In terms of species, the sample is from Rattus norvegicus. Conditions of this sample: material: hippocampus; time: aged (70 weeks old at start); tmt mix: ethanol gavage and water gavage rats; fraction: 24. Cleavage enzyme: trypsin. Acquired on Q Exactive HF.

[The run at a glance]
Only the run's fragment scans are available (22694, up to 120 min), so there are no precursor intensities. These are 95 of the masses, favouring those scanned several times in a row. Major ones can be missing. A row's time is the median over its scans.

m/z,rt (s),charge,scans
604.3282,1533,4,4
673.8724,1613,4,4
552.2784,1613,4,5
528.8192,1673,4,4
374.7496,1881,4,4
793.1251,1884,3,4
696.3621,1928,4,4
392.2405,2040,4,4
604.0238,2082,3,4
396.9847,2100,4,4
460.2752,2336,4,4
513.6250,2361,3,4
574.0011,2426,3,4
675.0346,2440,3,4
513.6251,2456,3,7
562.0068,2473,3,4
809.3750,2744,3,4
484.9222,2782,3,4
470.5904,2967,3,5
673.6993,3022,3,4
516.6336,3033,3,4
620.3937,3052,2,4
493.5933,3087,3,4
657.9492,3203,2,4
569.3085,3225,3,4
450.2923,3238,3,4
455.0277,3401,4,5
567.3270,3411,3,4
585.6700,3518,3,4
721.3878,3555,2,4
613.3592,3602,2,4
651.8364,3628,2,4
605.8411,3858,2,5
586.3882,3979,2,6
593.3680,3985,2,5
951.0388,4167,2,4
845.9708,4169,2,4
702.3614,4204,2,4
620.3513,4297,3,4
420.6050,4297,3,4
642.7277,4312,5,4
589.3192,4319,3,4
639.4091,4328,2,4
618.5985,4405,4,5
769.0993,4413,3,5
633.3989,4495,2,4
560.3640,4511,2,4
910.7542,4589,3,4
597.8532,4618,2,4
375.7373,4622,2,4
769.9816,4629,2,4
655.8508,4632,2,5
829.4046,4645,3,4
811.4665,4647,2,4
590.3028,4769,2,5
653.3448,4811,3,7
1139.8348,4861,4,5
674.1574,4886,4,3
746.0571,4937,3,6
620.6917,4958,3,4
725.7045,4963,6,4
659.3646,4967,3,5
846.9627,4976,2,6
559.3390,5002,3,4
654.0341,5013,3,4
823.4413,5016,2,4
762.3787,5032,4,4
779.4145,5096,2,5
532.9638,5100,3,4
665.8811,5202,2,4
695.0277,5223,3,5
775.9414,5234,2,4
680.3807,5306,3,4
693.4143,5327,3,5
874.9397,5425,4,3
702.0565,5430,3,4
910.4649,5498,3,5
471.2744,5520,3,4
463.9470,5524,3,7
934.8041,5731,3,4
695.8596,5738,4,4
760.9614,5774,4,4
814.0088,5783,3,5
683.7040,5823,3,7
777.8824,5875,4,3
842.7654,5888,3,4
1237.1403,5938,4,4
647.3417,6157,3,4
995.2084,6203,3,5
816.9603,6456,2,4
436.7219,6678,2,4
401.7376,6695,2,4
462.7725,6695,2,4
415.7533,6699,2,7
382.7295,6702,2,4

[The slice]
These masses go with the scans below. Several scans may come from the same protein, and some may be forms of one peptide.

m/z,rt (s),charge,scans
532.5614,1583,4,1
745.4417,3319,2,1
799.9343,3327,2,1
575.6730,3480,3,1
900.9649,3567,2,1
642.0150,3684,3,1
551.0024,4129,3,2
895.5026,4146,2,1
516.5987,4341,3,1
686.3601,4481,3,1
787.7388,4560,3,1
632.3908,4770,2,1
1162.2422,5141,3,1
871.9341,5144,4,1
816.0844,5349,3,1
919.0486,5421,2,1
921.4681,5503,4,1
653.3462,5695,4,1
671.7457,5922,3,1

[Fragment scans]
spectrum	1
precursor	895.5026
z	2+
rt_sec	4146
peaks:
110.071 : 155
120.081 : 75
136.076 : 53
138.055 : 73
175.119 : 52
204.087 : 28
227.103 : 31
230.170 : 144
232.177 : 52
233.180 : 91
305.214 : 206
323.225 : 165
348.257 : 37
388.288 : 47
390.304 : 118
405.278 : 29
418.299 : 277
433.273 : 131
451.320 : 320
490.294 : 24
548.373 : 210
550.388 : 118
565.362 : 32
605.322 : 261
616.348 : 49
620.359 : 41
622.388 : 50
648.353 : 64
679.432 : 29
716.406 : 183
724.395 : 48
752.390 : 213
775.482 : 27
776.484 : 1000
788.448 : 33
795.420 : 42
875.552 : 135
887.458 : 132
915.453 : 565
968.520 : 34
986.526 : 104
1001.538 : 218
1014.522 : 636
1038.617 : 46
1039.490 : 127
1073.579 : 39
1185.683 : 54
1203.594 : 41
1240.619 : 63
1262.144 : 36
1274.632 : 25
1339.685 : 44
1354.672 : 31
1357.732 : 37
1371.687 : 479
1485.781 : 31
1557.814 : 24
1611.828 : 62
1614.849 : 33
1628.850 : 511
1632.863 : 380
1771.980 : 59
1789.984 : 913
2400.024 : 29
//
Assignment: [TMTpro]-QGDFYVPEVK[TMTpro] 0.99
From: Testis expressed 264 (Tex264, A6I2V0)
Peak labels: 776.484: y4 | 1014.522: b6 | 915.453: b5 | 451.320: y1 | 605.322: b3 | 752.390: b4 | 305.214: intact tag | 875.552: y5 | 887.458: a5 | 433.273: b1 | 550.388: y2 | 986.526: a6 | 120.081: imm(F) | 1240.619: b8 | 1185.683: y7 | 136.076: imm(Y) | 724.395: a4 | 1038.617: y6 | 1339.685: b9 | 1357.732: y9 | 227.103: int(PE) | 405.278: a1 | 679.432: y3 | 490.294: b2

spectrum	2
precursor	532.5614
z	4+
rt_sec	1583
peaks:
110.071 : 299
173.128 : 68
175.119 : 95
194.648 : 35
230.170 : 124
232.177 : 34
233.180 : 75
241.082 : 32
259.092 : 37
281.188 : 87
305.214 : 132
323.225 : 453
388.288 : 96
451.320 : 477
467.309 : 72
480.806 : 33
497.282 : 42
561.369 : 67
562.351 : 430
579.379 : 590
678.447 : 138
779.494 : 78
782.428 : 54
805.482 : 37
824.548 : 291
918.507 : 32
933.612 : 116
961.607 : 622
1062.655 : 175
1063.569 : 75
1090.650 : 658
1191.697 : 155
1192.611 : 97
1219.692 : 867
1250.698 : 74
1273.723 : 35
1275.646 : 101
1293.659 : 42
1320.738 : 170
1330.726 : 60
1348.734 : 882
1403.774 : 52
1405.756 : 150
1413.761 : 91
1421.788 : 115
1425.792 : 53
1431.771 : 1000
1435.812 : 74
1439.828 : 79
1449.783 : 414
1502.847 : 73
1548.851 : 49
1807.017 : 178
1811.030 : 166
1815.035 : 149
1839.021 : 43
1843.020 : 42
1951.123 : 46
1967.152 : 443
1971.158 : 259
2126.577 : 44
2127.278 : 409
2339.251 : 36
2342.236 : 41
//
Assignment: [TMTpro]-SK[TMTpro]HEEETVQK[TMTpro] 0.99
From: Rab3 GTPase-activating protein non-catalytic subunit (Rab3gap2, Q5U1Z0)
Peak labels: 1431.771: b7-18 | 1348.734: b6 | 1219.692: b5 | 1090.650: b4 | 961.607: b3 | 579.379: y2 | 451.320: y1 | 562.351: y2-17 | 1449.783: b7 | 110.071: imm(H) | 824.548: b2 | 1062.655: a4 | 1320.738: a6 | 1191.697: a5 | 678.447: y3 | 305.214: intact tag | 933.612: a3 | 1421.788: a7 | 779.494: y4 | 561.369: y2-18 | 1330.726: b6-18 | 1548.851: b8 | 259.092: int(EE) | 241.082: int(EE-18)

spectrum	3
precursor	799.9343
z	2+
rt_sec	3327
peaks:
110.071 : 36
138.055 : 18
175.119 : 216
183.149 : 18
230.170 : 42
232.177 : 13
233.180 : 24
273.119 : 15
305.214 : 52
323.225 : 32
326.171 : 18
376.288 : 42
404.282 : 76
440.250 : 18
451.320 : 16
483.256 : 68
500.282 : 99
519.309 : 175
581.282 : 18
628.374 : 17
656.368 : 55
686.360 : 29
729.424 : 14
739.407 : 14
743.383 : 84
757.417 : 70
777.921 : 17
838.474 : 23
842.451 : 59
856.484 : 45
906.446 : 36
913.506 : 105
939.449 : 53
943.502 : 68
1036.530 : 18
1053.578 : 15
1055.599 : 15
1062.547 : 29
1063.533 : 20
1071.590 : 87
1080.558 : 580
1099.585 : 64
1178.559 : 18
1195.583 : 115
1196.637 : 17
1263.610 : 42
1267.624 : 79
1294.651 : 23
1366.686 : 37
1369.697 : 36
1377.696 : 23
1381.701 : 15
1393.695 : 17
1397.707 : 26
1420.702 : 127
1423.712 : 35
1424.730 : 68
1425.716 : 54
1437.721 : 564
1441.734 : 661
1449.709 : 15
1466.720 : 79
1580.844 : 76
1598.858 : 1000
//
Assignment: [TMTpro]-VDHTVGWPLDR 0.99
From: Electron transfer flavoprotein-ubiquinone oxidoreductase, mitochondrial (Etfdh, Q6UPE1)
Peak labels: 1598.858: precursor | 1080.558: y9 | 175.119: y1 | 519.309: b2 | 1195.583: y10 | 913.506: b6 | 500.282: y4 | 1071.590: a7 | 743.383: y6 | 404.282: b1 | 757.417: b4 | 483.256: y4-17 | 943.502: y8 | 1099.585: b7 | 842.451: y7 | 656.368: b3 | 305.214: intact tag | 856.484: b5 | 376.288: a1 | 110.071: imm(H) | 1062.547: y9-18 | 686.360: y5 | 838.474: b5-18 | 1063.533: y9-17 | 1178.559: y10-17 | 326.171: int(PLD) | 628.374: a3 | 1196.637: b8 | 273.119: y2-17 | 729.424: a4 | 739.407: b4-18

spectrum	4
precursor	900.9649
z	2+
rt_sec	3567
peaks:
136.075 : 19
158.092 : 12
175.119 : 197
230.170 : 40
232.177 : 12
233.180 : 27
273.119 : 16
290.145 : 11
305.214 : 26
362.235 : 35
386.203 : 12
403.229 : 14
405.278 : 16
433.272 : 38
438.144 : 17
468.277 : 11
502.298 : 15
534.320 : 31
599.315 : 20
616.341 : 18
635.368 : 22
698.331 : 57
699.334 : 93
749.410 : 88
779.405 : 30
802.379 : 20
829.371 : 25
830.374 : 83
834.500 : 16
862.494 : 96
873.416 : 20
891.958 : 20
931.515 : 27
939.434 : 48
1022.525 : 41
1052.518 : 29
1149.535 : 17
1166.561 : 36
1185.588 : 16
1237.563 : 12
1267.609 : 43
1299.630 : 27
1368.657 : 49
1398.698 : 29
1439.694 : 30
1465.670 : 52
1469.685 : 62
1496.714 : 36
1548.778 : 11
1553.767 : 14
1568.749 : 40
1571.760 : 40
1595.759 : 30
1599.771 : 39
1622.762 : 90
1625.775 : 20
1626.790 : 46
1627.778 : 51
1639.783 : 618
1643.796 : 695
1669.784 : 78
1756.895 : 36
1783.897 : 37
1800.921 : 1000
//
Assignment: [TMTpro]-GATTNIC[Carbamidomethyl]YNVLDR 0.99
From: Propionate--CoA ligase (Acss2, A0A8I6GJ11)
Peak labels: 1800.921: precursor | 175.119: y1 | 862.494: b6 | 749.410: b5 | 1368.657: y11 | 939.434: y7 | 1267.609: y10 | 1022.525: b7 | 433.272: b2 | 1166.561: y9 | 362.235: b1 | 534.320: b3 | 779.405: y6 | 1439.694: y12 | 1052.518: y8 | 1398.698: b10 | 1299.630: b9 | 305.214: intact tag | 635.368: b4 | 599.315: y5-17 | 891.958: precursor-18(2+) | 136.075: imm(Y) | 616.341: y5 | 438.144: int(C[Carbamidomethyl]YN) | 1149.535: y9-17 | 834.500: a6 | 405.278: a2 | 1185.588: b8 | 273.119: y2-17 | 502.298: y4 | 403.229: y3 | 158.092: y1-17 | 386.203: y3-17 | 290.145: y2

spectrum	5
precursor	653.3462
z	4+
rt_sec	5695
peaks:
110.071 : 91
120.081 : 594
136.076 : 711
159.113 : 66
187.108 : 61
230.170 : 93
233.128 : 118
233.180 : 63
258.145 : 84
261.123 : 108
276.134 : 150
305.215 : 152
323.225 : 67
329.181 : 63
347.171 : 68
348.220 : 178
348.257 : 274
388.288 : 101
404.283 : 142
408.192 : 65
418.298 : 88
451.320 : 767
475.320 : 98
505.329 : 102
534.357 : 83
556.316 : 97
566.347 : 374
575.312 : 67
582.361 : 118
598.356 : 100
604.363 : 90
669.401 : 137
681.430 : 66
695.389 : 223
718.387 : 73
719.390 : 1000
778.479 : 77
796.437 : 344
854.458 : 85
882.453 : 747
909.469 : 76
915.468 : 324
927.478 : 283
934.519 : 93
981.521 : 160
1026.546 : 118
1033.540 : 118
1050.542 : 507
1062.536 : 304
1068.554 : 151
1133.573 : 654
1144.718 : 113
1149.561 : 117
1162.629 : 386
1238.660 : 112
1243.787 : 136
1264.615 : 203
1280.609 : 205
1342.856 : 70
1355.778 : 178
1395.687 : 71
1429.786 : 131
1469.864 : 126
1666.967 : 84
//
Assignment: [TMTpro]-VAEDYVSVAAFQVMTEDK[TMTpro] 0.99
From: Ras-related protein Rab-24 (Rab24, A6KAU5)
Peak labels: 719.390: b4 | 451.320: y1 | 882.453: b5 | 136.076: imm(Y) | 120.081: imm(F) | 1050.542: b7-18 | 566.347: y2 | 796.437: y4 | 927.478: y5 | 695.389: y3 | 981.521: b6 | 305.215: intact tag | 1068.554: b7 | 276.134: int(FQ) | 404.283: b1 | 1026.546: y6 | 1238.660: b9 | 475.320: b2 | 604.363: b3 | 854.458: a5 | 258.145: int(SVA) | 909.469: y5-18 | 347.171: int(AFQ) | 159.113: int(VS-28) | 329.181: int(SVAA) | 187.108: int(VS)

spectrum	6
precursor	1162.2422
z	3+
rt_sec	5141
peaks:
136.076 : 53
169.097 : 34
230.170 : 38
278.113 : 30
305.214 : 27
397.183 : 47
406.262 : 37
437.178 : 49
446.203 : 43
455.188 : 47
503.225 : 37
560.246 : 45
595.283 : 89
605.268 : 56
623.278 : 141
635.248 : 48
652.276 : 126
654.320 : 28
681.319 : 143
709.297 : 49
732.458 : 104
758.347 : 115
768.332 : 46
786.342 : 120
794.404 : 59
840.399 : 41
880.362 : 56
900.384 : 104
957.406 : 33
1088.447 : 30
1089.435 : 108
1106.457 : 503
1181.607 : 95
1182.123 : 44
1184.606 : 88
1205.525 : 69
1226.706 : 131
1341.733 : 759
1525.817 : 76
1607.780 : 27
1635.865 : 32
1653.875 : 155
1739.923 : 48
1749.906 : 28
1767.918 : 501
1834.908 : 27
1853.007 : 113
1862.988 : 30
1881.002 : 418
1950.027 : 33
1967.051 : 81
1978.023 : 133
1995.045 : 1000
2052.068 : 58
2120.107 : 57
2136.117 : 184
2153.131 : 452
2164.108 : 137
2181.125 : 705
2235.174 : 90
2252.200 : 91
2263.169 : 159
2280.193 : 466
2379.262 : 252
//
Assignment: [TMTpro]-TC[Carbamidomethyl]DIK[TMTpro]DPSQNINWVVPEGGGGPAYNGM 0.99
From: Electron transfer flavoprotein-ubiquinone oxidoreductase, mitochondrial (Etfdh, Q6UPE1)
Peak labels: 1995.045: b12 | 1341.733: b6 | 2181.125: b13 | 1106.457: y12 | 1767.918: b10 | 2280.193: b14 | 2153.131: a13 | 1881.002: b11 | 2379.262: b15 | 2263.169: b14-17 | 1653.875: b9 | 681.319: b3 | 2164.108: b13-17 | 1978.023: b12-17 | 1226.706: b5 | 652.276: y6 | 1853.007: a11 | 1089.435: y12-17 | 2252.200: a14 | 1967.051: a12 | 1525.817: b8 | 1205.525: y13 | 794.404: b4 | 880.362: y10 | 136.076: imm(Y) | 709.297: y7 | 1739.923: a10 | 635.248: y6-17 | 455.188: int(PEGGGG) | 446.203: int(PAYN) | 503.225: int(PAYNG) | 406.262: b1 | 169.097: int(PA) | 1635.865: b9-18 | 278.113: int(YN) | 1862.988: b11-18 | 1088.447: y12-18 | 654.320: int(PSQNIN) | 1749.906: b10-18 | 305.214: intact tag

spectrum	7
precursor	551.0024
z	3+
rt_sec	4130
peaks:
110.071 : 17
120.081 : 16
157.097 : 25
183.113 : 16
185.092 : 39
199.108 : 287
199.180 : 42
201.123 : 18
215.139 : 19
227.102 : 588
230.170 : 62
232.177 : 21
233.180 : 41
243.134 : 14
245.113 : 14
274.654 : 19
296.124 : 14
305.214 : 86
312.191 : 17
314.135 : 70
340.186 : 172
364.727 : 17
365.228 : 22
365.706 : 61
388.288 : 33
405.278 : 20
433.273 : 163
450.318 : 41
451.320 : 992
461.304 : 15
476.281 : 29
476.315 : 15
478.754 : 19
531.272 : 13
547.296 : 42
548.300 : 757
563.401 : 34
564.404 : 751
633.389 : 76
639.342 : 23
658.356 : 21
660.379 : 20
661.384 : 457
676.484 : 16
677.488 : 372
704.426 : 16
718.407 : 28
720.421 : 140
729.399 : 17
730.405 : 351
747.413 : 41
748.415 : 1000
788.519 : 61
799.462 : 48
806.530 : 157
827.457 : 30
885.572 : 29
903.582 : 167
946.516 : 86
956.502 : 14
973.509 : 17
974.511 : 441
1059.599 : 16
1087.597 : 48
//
Assignment: [TMTpro]-QDLSPELLK[TMTpro] 0.99
From: Rab3 GTPase-activating protein non-catalytic subunit (Rab3gap2, Q5U1Z0)
Peak labels: 748.415: b4 | 451.320: y1 | 548.300: b2 | 564.404: y2 | 227.102: int(PE) | 661.384: b3 | 974.511: b6 | 677.488: y3 | 730.405: b4-18 | 199.108: int(PE-28) | 340.186: int(PEL) | 903.582: y5 | 433.273: b1 | 806.530: y4 | 720.421: a4 | 946.516: a6 | 305.214: intact tag | 633.389: a3 | 314.135: int(SPE) | 788.519: y4-18 | 1087.597: b7 | 185.092: int(SP) | 827.457: b5-18 | 885.572: y5-18 | 157.097: int(SP-28) | 405.278: a1 | 215.139: int(EL-28) | 201.123: int(LS) | 183.113: int(LS-18) | 1059.599: a7 | 956.502: b6-18 | 296.124: int(SPE-18) | 243.134: int(EL) | 531.272: b2-17

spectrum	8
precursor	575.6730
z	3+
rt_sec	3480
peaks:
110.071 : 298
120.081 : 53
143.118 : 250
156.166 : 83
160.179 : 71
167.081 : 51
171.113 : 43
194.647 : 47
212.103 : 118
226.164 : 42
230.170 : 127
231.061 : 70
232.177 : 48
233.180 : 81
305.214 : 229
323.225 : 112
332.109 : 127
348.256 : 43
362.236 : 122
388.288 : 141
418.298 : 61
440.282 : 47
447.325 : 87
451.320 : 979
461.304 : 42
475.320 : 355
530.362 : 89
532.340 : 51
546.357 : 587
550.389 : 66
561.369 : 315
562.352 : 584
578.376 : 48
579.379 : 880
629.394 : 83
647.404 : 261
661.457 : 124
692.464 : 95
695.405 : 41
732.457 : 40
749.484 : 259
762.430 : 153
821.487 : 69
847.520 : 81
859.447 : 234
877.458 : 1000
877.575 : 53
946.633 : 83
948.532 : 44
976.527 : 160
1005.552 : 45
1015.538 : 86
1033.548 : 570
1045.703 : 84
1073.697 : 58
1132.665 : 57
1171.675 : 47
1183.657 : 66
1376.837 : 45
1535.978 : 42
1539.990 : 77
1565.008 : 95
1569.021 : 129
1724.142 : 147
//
Assignment: [TMTpro]-GIATN[Deamidated]DVGIQK[TMTpro] 0.99
From: Electron transfer flavoprotein-ubiquinone oxidoreductase, mitochondrial (Etfdh, Q6UPE1)
Peak labels: 877.458: b6 | 451.320: y1 | 579.379: y2 | 546.357: b3 | 562.352: y2-17 | 1033.548: b8 | 475.320: b2 | 561.369: y2-18 | 647.404: b4 | 749.484: y4 | 143.118: int(GI-28) | 859.447: b6-18 | 305.214: intact tag | 976.527: b7 | 762.430: b5 | 332.109: int(TN[Deamidated]D) | 362.236: b1 | 692.464: y3 | 447.325: a2 | 1015.538: b8-18 | 629.394: b4-18 | 231.061: int(N[Deamidated]D) | 1005.552: a8 | 948.532: a7 | 171.113: int(GI) | 226.164: y1(2+) | 732.457: y4-17

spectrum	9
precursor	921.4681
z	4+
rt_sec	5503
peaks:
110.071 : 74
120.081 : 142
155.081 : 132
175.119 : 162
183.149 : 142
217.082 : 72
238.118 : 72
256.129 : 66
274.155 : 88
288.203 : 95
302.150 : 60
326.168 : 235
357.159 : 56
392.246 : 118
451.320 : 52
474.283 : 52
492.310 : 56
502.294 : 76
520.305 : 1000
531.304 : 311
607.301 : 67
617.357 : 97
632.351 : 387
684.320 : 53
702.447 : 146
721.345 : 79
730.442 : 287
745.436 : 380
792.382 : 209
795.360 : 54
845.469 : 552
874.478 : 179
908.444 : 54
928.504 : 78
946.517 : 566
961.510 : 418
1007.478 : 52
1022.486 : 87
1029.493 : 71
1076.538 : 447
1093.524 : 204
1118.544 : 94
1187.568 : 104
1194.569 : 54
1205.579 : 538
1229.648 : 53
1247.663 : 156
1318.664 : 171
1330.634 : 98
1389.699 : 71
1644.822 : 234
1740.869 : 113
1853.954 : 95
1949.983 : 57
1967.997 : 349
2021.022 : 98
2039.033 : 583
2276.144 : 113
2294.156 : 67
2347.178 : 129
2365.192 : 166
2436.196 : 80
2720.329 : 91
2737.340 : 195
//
Assignment: [TMTpro]-SQPIDTPGFPVC[Carbamidomethyl]HLNAPGTAIEDSELTGWLR 0.99
From: mitogen-activated protein kinase kinase kinase (Map3k5, A0A8I6AEL0)
Peak labels: 520.305: b2 | 2039.033: b16 | 946.517: b6 | 845.469: b5 | 1205.579: y10 | 1076.538: y9 | 961.510: y8 | 632.351: y5 | 745.436: y6 | 1967.997: b15 | 531.304: y4 | 730.442: b4 | 326.168: int(PID) | 1644.822: y15 | 2737.340: y25 | 874.478: y7 | 1318.664: y11 | 2365.192: b20 | 175.119: y1 | 1247.663: b9 | 702.447: a4 | 120.081: imm(F) | 155.081: int(PG) | 2347.178: b20-18 | 392.246: b1 | 1740.869: b13 | 2276.144: b19-18 | 1187.568: y10-18 | 2021.022: b16-18 | 617.357: b3 | 288.203: y2 | 1853.954: b14 | 2720.329: y25-17 | 2436.196: y22 | 721.345: int(PVC[Carbamidomethyl]HLN) | 928.504: b6-18 | 502.294: b2-18 | 110.071: imm(H) | 217.082: int(DT) | 238.118: int(TPG-18) | 1389.699: y12 | 607.301: int(PVC[Carbamidomethyl]HL) | 2294.156: b19 | 256.129: int(TPG) | 302.150: int(PGF) | 1949.983: b15-18 | 357.159: int(PVC[Carbamidomethyl]) | 492.310: a2 | 1229.648: b9-18 | 474.283: y3

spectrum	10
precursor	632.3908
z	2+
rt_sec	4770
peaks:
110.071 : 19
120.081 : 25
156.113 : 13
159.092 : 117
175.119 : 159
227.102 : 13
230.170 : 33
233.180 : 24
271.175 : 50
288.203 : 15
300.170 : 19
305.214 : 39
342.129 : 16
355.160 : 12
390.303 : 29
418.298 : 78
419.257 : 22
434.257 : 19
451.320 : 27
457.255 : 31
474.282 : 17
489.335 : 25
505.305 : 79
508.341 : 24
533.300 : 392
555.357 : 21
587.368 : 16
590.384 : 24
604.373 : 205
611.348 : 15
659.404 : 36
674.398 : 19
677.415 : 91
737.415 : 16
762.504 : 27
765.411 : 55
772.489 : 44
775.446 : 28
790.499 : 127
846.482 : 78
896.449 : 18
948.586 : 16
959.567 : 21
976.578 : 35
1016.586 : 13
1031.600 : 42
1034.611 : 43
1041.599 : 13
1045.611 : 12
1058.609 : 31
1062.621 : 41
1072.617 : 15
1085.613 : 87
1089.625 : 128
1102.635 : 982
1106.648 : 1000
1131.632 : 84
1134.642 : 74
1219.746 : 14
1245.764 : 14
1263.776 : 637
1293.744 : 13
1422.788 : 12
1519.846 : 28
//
Assignment: [TMTpro]-LATSLWLR 0.99
From: Reticulophagy regulator 2 (Retreg2, Q3MHU5)
Peak labels: 1263.776: precursor | 175.119: y1 | 790.499: b5 | 159.092: imm(W) | 677.415: b4 | 418.298: b1 | 846.482: y7 | 271.175: y2-17 | 772.489: b5-18 | 305.214: intact tag | 659.404: b4-18 | 976.578: b6 | 457.255: y3-17 | 390.303: a1 | 775.446: y6 | 762.504: a5 | 489.335: b2 | 590.384: b3 | 674.398: y5 | 474.282: y3 | 948.586: a6 | 587.368: y4 | 288.203: y2

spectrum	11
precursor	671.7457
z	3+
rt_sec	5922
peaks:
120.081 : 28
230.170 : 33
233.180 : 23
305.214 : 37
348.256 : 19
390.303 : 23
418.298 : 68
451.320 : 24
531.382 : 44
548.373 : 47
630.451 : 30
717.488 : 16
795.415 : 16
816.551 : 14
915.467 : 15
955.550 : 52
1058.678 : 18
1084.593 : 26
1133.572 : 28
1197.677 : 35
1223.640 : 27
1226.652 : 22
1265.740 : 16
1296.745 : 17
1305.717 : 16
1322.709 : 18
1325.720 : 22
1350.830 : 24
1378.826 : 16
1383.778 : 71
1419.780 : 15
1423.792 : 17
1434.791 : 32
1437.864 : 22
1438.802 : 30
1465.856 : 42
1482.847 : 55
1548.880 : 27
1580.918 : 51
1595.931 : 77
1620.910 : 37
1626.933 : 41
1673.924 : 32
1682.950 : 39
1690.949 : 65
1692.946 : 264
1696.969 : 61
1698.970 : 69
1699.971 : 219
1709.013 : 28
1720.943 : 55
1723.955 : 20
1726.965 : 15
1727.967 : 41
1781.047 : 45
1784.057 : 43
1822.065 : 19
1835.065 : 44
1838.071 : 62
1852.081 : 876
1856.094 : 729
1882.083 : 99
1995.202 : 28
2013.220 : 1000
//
Assignment: not identified

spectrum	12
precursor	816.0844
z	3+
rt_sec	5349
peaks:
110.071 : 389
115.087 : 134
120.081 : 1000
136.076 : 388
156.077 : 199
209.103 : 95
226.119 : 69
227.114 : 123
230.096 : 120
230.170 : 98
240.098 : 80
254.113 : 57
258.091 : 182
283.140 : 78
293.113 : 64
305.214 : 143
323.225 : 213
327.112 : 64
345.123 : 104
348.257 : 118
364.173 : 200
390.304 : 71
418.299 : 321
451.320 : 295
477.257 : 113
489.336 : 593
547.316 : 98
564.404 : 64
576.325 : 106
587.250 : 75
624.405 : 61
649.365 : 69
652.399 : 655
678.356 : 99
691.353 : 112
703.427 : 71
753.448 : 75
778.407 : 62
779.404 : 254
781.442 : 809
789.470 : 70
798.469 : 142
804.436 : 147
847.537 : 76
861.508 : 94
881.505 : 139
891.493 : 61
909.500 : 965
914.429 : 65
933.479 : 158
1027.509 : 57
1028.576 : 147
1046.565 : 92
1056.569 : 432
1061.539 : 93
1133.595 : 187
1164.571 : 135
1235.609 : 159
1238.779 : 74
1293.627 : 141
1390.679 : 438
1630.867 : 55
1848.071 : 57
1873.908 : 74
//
Assignment: [TMTpro]-LAYEQFPC[Carbamidomethyl]SLELDVLHAH 0.99
From: Rab3 GTPase-activating protein non-catalytic subunit (Rab3gap2, Q5U1Z0)
Peak labels: 120.081: imm(F) | 909.500: b5 | 781.442: b4 | 652.399: b3 | 489.336: b2 | 1390.679: y12 | 1056.569: b6 | 110.071: imm(H) | 136.076: imm(Y) | 418.299: b1 | 364.173: y3 | 156.077: y1 | 1133.595: y10 | 258.091: int(PC[Carbamidomethyl]) | 933.479: y8 | 804.436: y7 | 1028.576: a6 | 305.214: intact tag | 1293.627: y11 | 881.505: a5 | 227.114: y2 | 230.096: int(PC[Carbamidomethyl]-28) | 477.257: y4 | 691.353: y6 | 576.325: y5 | 345.123: int(PC[Carbamidomethyl]S) | 209.103: y2-18 | 1046.565: y9 | 587.250: int(PC[Carbamidomethyl]SLE) | 753.448: a4 | 390.304: a1 | 293.113: int(YE) | 327.112: int(PC[Carbamidomethyl]S-18) | 624.405: a3 | 891.493: b5-18

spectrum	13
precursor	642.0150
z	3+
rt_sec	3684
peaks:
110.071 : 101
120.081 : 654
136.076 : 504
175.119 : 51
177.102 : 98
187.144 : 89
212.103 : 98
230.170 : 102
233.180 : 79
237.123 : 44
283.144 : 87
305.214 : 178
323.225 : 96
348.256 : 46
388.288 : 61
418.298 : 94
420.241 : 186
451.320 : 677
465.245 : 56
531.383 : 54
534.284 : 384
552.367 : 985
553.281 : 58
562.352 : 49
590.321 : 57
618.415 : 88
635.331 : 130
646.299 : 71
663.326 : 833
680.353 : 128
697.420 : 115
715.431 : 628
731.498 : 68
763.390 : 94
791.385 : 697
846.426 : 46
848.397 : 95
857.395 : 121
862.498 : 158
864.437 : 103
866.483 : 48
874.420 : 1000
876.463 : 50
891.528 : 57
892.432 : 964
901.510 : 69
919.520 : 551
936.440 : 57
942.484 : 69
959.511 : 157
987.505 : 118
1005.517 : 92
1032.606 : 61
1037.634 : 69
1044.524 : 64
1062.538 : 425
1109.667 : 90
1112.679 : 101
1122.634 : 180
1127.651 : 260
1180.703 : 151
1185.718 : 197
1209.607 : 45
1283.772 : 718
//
Assignment: [TMTpro]-DNEQTIGFYTK[TMTpro] 0.99
From: mitogen-activated protein kinase kinase kinase (Map3k5, A0A8I6AEL0)
Peak labels: 874.420: b5-18 | 552.367: y2 | 892.432: b5 | 663.326: b3 | 791.385: b4 | 451.320: y1 | 120.081: imm(F) | 715.431: y3 | 919.520: y5 | 136.076: imm(Y) | 1062.538: b7 | 534.284: b2 | 420.241: b1 | 305.214: intact tag | 862.498: y4 | 635.331: a3 | 987.505: b6-18 | 697.420: y3-18 | 864.437: a5 | 763.390: a4 | 1005.517: b6 | 646.299: b3-17 | 901.510: y5-18 | 1044.524: b7-18 | 1032.606: y6 | 1209.607: b8

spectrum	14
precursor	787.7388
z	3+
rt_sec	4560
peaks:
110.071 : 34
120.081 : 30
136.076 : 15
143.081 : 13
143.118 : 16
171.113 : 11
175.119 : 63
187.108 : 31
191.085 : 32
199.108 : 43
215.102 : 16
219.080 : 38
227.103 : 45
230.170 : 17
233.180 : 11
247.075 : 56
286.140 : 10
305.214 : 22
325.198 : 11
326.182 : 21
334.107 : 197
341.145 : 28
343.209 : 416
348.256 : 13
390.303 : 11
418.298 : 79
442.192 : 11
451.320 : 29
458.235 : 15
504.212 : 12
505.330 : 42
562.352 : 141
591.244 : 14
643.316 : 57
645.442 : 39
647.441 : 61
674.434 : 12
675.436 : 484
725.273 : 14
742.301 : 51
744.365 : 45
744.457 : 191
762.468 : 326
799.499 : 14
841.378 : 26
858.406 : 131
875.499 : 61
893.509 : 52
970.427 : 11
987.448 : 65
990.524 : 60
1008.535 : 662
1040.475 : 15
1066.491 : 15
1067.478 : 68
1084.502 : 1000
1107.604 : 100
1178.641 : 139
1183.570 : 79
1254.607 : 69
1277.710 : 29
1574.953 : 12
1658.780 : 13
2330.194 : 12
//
Assignment: [TMTpro]-LSGISMDVAVPENTGQDPAR 0.99
From: Heparan sulfate proteoglycan 2 (Hspg2, F1LTJ5)
Peak labels: 1084.502: y10 | 1008.535: b7 | 675.436: b4 | 343.209: y3 | 762.468: b5 | 334.107: int(SMD) | 744.457: b5-18 | 562.352: b3 | 1178.641: b9 | 858.406: y8 | 1107.604: b8 | 1183.570: y11 | 418.298: b1 | 1254.607: y12 | 1067.478: y10-17 | 987.448: y9 | 175.119: y1 | 875.499: b6-18 | 647.441: a4 | 990.524: b7-18 | 643.316: y6 | 247.075: int(MD) | 893.509: b6 | 744.365: y7 | 227.103: int(PE) | 199.108: int(PE-28) | 505.330: b2 | 219.080: int(SM) | 191.085: int(SM-28) | 187.108: int(DV-28) | 1277.710: b10 | 341.145: int(PEN) | 841.378: y8-17 | 305.214: intact tag | 326.182: y3-17 | 143.118: int(GI-28) | 215.102: int(DV) | 458.235: y4 | 1066.491: y10-18 | 390.303: a1 | 171.113: int(GI) | 970.427: y9-17 | 325.198: y3-18 | 442.192: int(PENT) | 286.140: int(DVA)

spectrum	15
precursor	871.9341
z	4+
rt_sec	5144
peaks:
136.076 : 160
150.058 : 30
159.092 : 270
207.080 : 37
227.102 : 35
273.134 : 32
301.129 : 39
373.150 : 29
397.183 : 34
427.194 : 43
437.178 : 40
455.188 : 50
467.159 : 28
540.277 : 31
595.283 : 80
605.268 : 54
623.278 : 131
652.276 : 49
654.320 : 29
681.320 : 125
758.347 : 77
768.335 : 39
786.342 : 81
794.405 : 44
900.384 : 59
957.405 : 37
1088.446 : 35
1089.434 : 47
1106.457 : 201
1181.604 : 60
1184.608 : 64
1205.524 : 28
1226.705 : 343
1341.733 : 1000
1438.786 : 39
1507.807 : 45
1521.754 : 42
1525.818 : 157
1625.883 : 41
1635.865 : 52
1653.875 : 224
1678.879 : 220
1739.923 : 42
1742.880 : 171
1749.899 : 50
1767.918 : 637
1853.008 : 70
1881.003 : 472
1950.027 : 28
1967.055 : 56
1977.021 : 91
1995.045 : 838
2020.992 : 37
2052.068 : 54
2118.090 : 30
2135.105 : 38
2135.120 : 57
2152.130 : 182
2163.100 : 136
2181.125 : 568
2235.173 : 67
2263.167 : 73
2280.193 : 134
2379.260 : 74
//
Same neutral mass as scan 6, in a different charge state and at about the same time. Recurring here: that scan's b11, b12, b13, b14, b15, y6, y12 and y13.
Assignment: [TMTpro]-TC[Carbamidomethyl]DIK[TMTpro]DPSQNINWVVPEGGGGPAYNGM 0.99
From: Electron transfer flavoprotein-ubiquinone oxidoreductase, mitochondrial (Etfdh, Q6UPE1)
Peak labels: 1341.733: b6 | 1995.045: b12 | 1767.918: b10 | 2181.125: b13 | 1881.003: b11 | 1226.705: b5 | 159.092: imm(W) | 1653.875: b9 | 1106.457: y12 | 136.076: imm(Y) | 1525.818: b8 | 2163.100: b13-18 | 2280.193: b14 | 681.320: b3 | 1977.021: b12-18 | 2379.260: b15 | 2263.167: b14-17 | 1853.008: a11 | 1967.055: a12 | 1635.865: b9-18 | 455.188: int(PEGGGG) | 1749.899: b10-18 | 652.276: y6 | 1089.434: y12-17 | 1507.807: b8-18 | 794.405: b4 | 427.194: int(PSQN) | 1739.923: a10 | 1625.883: a9 | 301.129: int(NW) | 1438.786: b7 | 207.080: y2 | 1088.446: y12-18 | 227.102: int(PE) | 273.134: int(NW-28) | 540.277: int(PSQNI) | 150.058: y1 | 654.320: int(PSQNIN) | 1205.524: y13 | 467.159: y4-17

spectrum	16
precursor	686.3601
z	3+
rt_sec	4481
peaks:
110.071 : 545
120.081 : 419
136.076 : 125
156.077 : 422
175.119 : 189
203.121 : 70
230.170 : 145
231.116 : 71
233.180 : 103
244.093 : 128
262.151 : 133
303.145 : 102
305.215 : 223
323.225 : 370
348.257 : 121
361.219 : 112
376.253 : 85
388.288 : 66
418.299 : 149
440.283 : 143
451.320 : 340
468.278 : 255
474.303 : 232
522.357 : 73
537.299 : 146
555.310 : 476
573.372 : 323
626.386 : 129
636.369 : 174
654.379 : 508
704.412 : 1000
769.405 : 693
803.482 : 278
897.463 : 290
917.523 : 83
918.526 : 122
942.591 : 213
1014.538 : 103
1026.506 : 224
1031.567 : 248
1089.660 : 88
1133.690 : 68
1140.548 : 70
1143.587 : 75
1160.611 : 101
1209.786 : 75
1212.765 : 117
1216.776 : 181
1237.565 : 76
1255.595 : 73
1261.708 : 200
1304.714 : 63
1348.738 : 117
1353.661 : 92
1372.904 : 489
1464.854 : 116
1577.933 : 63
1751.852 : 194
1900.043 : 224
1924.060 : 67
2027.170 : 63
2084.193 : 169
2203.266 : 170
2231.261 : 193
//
Assignment: [TMTpro]-YSVDQENNVMVLVSR 0.99
From: StAR-related lipid transfer domain containing 7 (Stard7, D3ZXY9)
Peak labels: 704.412: y6 | 769.405: b4 | 654.379: b3 | 555.310: b2 | 573.372: y5 | 897.463: b5 | 803.482: y7 | 468.278: b1 | 1031.567: y9 | 474.303: y4 | 1026.506: b6 | 305.215: intact tag | 175.119: y1 | 636.369: b3-18 | 537.299: b2-18 | 440.283: a1 | 262.151: y2 | 626.386: a3 | 244.093: int(DQ) | 136.076: imm(Y) | 361.219: y3 | 1014.538: y9-17 | 1160.611: y10 | 1353.661: b9 | 917.523: y8 | 1237.565: b8-17 | 1143.587: y10-17 | 231.116: int(VM) | 203.121: int(VM-28) | 1140.548: b7

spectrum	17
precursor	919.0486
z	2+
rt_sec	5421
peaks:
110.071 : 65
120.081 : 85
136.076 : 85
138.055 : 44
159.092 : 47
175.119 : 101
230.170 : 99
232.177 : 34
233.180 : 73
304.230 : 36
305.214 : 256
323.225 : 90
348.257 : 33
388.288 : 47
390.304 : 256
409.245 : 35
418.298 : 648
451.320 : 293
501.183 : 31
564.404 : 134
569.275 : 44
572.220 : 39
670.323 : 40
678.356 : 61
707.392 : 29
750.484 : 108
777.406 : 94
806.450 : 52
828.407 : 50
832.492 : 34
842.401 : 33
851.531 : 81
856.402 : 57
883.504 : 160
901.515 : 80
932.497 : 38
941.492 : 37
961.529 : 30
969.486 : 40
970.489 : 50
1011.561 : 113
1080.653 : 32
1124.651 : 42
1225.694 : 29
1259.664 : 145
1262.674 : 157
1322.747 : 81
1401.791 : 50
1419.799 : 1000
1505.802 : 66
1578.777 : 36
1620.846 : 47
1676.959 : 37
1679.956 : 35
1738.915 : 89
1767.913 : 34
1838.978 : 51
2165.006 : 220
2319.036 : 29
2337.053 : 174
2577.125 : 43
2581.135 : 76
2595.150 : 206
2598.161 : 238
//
Assignment: [TMTpro]-LPPTLC[Carbamidomethyl]TWLK[TMTpro] 0.99
From: Rab3 GTPase-activating protein non-catalytic subunit (Rab3gap2, Q5U1Z0)
Peak labels: 1419.799: y9 | 418.298: b1 | 451.320: y1 | 305.214: intact tag | 390.304: a1 | 564.404: y2 | 1011.561: y5 | 750.484: y3 | 1322.747: y8 | 851.531: y4 | 1401.791: y9-18 | 159.092: imm(W) | 569.275: int(PPTLC[Carbamidomethyl]) | 1124.651: y6 | 670.323: int(PPTLC[Carbamidomethyl]T) | 409.245: int(PPTL) | 1225.694: y7

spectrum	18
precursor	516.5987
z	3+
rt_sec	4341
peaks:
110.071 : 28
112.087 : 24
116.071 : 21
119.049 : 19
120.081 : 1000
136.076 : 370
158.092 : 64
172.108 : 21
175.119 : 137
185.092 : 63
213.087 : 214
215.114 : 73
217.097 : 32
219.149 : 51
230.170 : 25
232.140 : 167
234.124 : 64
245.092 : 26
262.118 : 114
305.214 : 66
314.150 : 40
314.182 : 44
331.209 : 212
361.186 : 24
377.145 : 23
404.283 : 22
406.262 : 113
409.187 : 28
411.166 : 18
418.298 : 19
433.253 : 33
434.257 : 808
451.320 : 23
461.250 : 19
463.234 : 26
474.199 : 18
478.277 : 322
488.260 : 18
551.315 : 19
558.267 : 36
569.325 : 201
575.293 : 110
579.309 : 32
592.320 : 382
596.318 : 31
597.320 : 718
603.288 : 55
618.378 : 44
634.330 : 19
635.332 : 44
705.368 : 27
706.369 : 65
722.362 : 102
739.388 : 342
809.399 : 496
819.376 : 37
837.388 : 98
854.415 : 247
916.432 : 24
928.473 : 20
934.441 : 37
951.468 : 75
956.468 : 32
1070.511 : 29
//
Assignment: [TMTpro]-EYPDFNFVGR 0.99
From: KH domain-containing RNA-binding protein QKI (Qki, Q91XU1)
Peak labels: 120.081: imm(F) | 434.257: b1 | 597.320: b2 | 809.399: b4 | 592.320: y5 | 136.076: imm(Y) | 739.388: y6 | 478.277: y4 | 854.415: y7 | 213.087: int(PD) | 331.209: y3 | 569.325: a2 | 232.140: y2 | 175.119: y1 | 262.118: int(FN) | 406.262: a1 | 575.293: y5-17 | 722.362: y6-17 | 837.388: y7-17 | 951.468: y8 | 215.114: y2-17 | 305.214: intact tag | 234.124: int(FN-28) | 158.092: y1-17 | 185.092: int(PD-28) | 314.182: y3-17 | 934.441: y8-17 | 579.309: b2-18 | 956.468: b5 | 1070.511: b6 | 409.187: int(FNF) | 361.186: int(NFV) | 112.087: imm(R-17) | 377.145: int(DFN) | 928.473: a5 | 461.250: y4-17 | 474.199: int(PDFN)

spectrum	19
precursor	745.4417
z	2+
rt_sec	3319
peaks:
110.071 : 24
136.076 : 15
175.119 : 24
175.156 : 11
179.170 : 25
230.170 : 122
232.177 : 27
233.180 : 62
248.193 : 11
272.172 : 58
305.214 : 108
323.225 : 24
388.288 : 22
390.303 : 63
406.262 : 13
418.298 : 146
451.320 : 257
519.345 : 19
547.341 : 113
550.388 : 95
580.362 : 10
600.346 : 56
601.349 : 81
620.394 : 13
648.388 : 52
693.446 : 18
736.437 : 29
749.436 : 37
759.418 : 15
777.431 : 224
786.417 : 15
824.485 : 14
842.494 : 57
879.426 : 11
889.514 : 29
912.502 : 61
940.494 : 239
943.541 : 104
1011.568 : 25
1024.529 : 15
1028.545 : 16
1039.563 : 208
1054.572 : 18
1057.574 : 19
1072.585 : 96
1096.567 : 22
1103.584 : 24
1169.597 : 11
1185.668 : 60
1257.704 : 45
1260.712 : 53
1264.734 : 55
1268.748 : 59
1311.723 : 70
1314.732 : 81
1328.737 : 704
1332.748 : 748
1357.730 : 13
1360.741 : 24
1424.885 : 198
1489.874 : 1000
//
Assignment: [TMTpro]-LETEYVK[TMTpro] 0.99
From: Heparan sulfate proteoglycan 2 (Hspg2, F1LTJ5)
Peak labels: 1489.874: precursor | 451.320: y1 | 940.494: b5 | 777.431: b4 | 1039.563: b6 | 418.298: b1 | 547.341: b2 | 305.214: intact tag | 943.541: y5 | 1072.585: y6 | 550.388: y2 | 390.303: a1 | 912.502: a5 | 842.494: y4 | 648.388: b3 | 749.436: a4 | 736.437: precursor-18(2+) | 1011.568: a6 | 519.345: a2 | 1054.572: y6-18 | 759.418: b4-18 | 136.076: imm(Y) | 824.485: y4-18 | 620.394: a3

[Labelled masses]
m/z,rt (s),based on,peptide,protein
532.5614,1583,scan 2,[TMTpro]-SK[TMTpro]HEEETVQK[TMTpro],Rab3gap2
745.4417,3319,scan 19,[TMTpro]-LETEYVK[TMTpro],Hspg2
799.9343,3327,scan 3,[TMTpro]-VDHTVGWPLDR,Etfdh
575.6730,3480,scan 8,[TMTpro]-GIATN[Deamidated]DVGIQK[TMTpro],Etfdh
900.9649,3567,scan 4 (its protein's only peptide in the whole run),[TMTpro]-GATTNIC[Carbamidomethyl]YNVLDR,Acss2 (rests on one peptide)
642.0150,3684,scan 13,[TMTpro]-DNEQTIGFYTK[TMTpro],Map3k5
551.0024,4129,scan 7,[TMTpro]-QDLSPELLK[TMTpro],Rab3gap2
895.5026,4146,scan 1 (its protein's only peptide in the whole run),[TMTpro]-QGDFYVPEVK[TMTpro],Tex264 (rests on one peptide)
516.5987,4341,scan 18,[TMTpro]-EYPDFNFVGR,Qki
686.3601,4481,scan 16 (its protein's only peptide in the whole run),[TMTpro]-YSVDQENNVMVLVSR,Stard7 (rests on one peptide)
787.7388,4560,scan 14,[TMTpro]-LSGISMDVAVPENTGQDPAR,Hspg2
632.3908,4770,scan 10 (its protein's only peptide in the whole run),[TMTpro]-LATSLWLR,Retreg2 (rests on one peptide)
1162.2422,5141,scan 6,[TMTpro]-TC[Carbamidomethyl]DIK[TMTpro]DPSQNINWVVPEGGGGPAYNGM,Etfdh
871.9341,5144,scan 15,[TMTpro]-TC[Carbamidomethyl]DIK[TMTpro]DPSQNINWVVPEGGGGPAYNGM,Etfdh
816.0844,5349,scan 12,[TMTpro]-LAYEQFPC[Carbamidomethyl]SLELDVLHAH,Rab3gap2
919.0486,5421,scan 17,[TMTpro]-LPPTLC[Carbamidomethyl]TWLK[TMTpro],Rab3gap2
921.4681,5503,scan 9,[TMTpro]-SQPIDTPGFPVC[Carbamidomethyl]HLNAPGTAIEDSELTGWLR,Map3k5
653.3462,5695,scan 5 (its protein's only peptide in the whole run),[TMTpro]-VAEDYVSVAAFQVMTEDK[TMTpro],Rab24 (rests on one peptide)
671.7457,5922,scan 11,not assigned,-

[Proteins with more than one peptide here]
- Scans 2, 7, 12 and 17: 4 peptides of Rab3 GTPase-activating protein non-catalytic subunit (Rab3gap2, Q5U1Z0). These scans cover residues 352-361, 947-955, 996-1013 and 1326-1335 of its 1386 residues.
- Scans 3, 6, 8 and 15: 3 peptides of Electron transfer flavoprotein-ubiquinone oxidoreductase, mitochondrial (Etfdh, Q6UPE1). These scans cover residues 212-222, 290-300 and 590-616 of its 616 residues.
- Scans 9 and 13: 2 peptides of mitogen-activated protein kinase kinase kinase (Map3k5, A0A8I6AEL0). These scans cover residues 782-792 and 1295-1325 of its 1381 residues.
- Scans 14 and 19: 2 peptides of Heparan sulfate proteoglycan 2 (Hspg2, F1LTJ5). These scans cover residues 119-125 and 1118-1137 of its 4408 residues.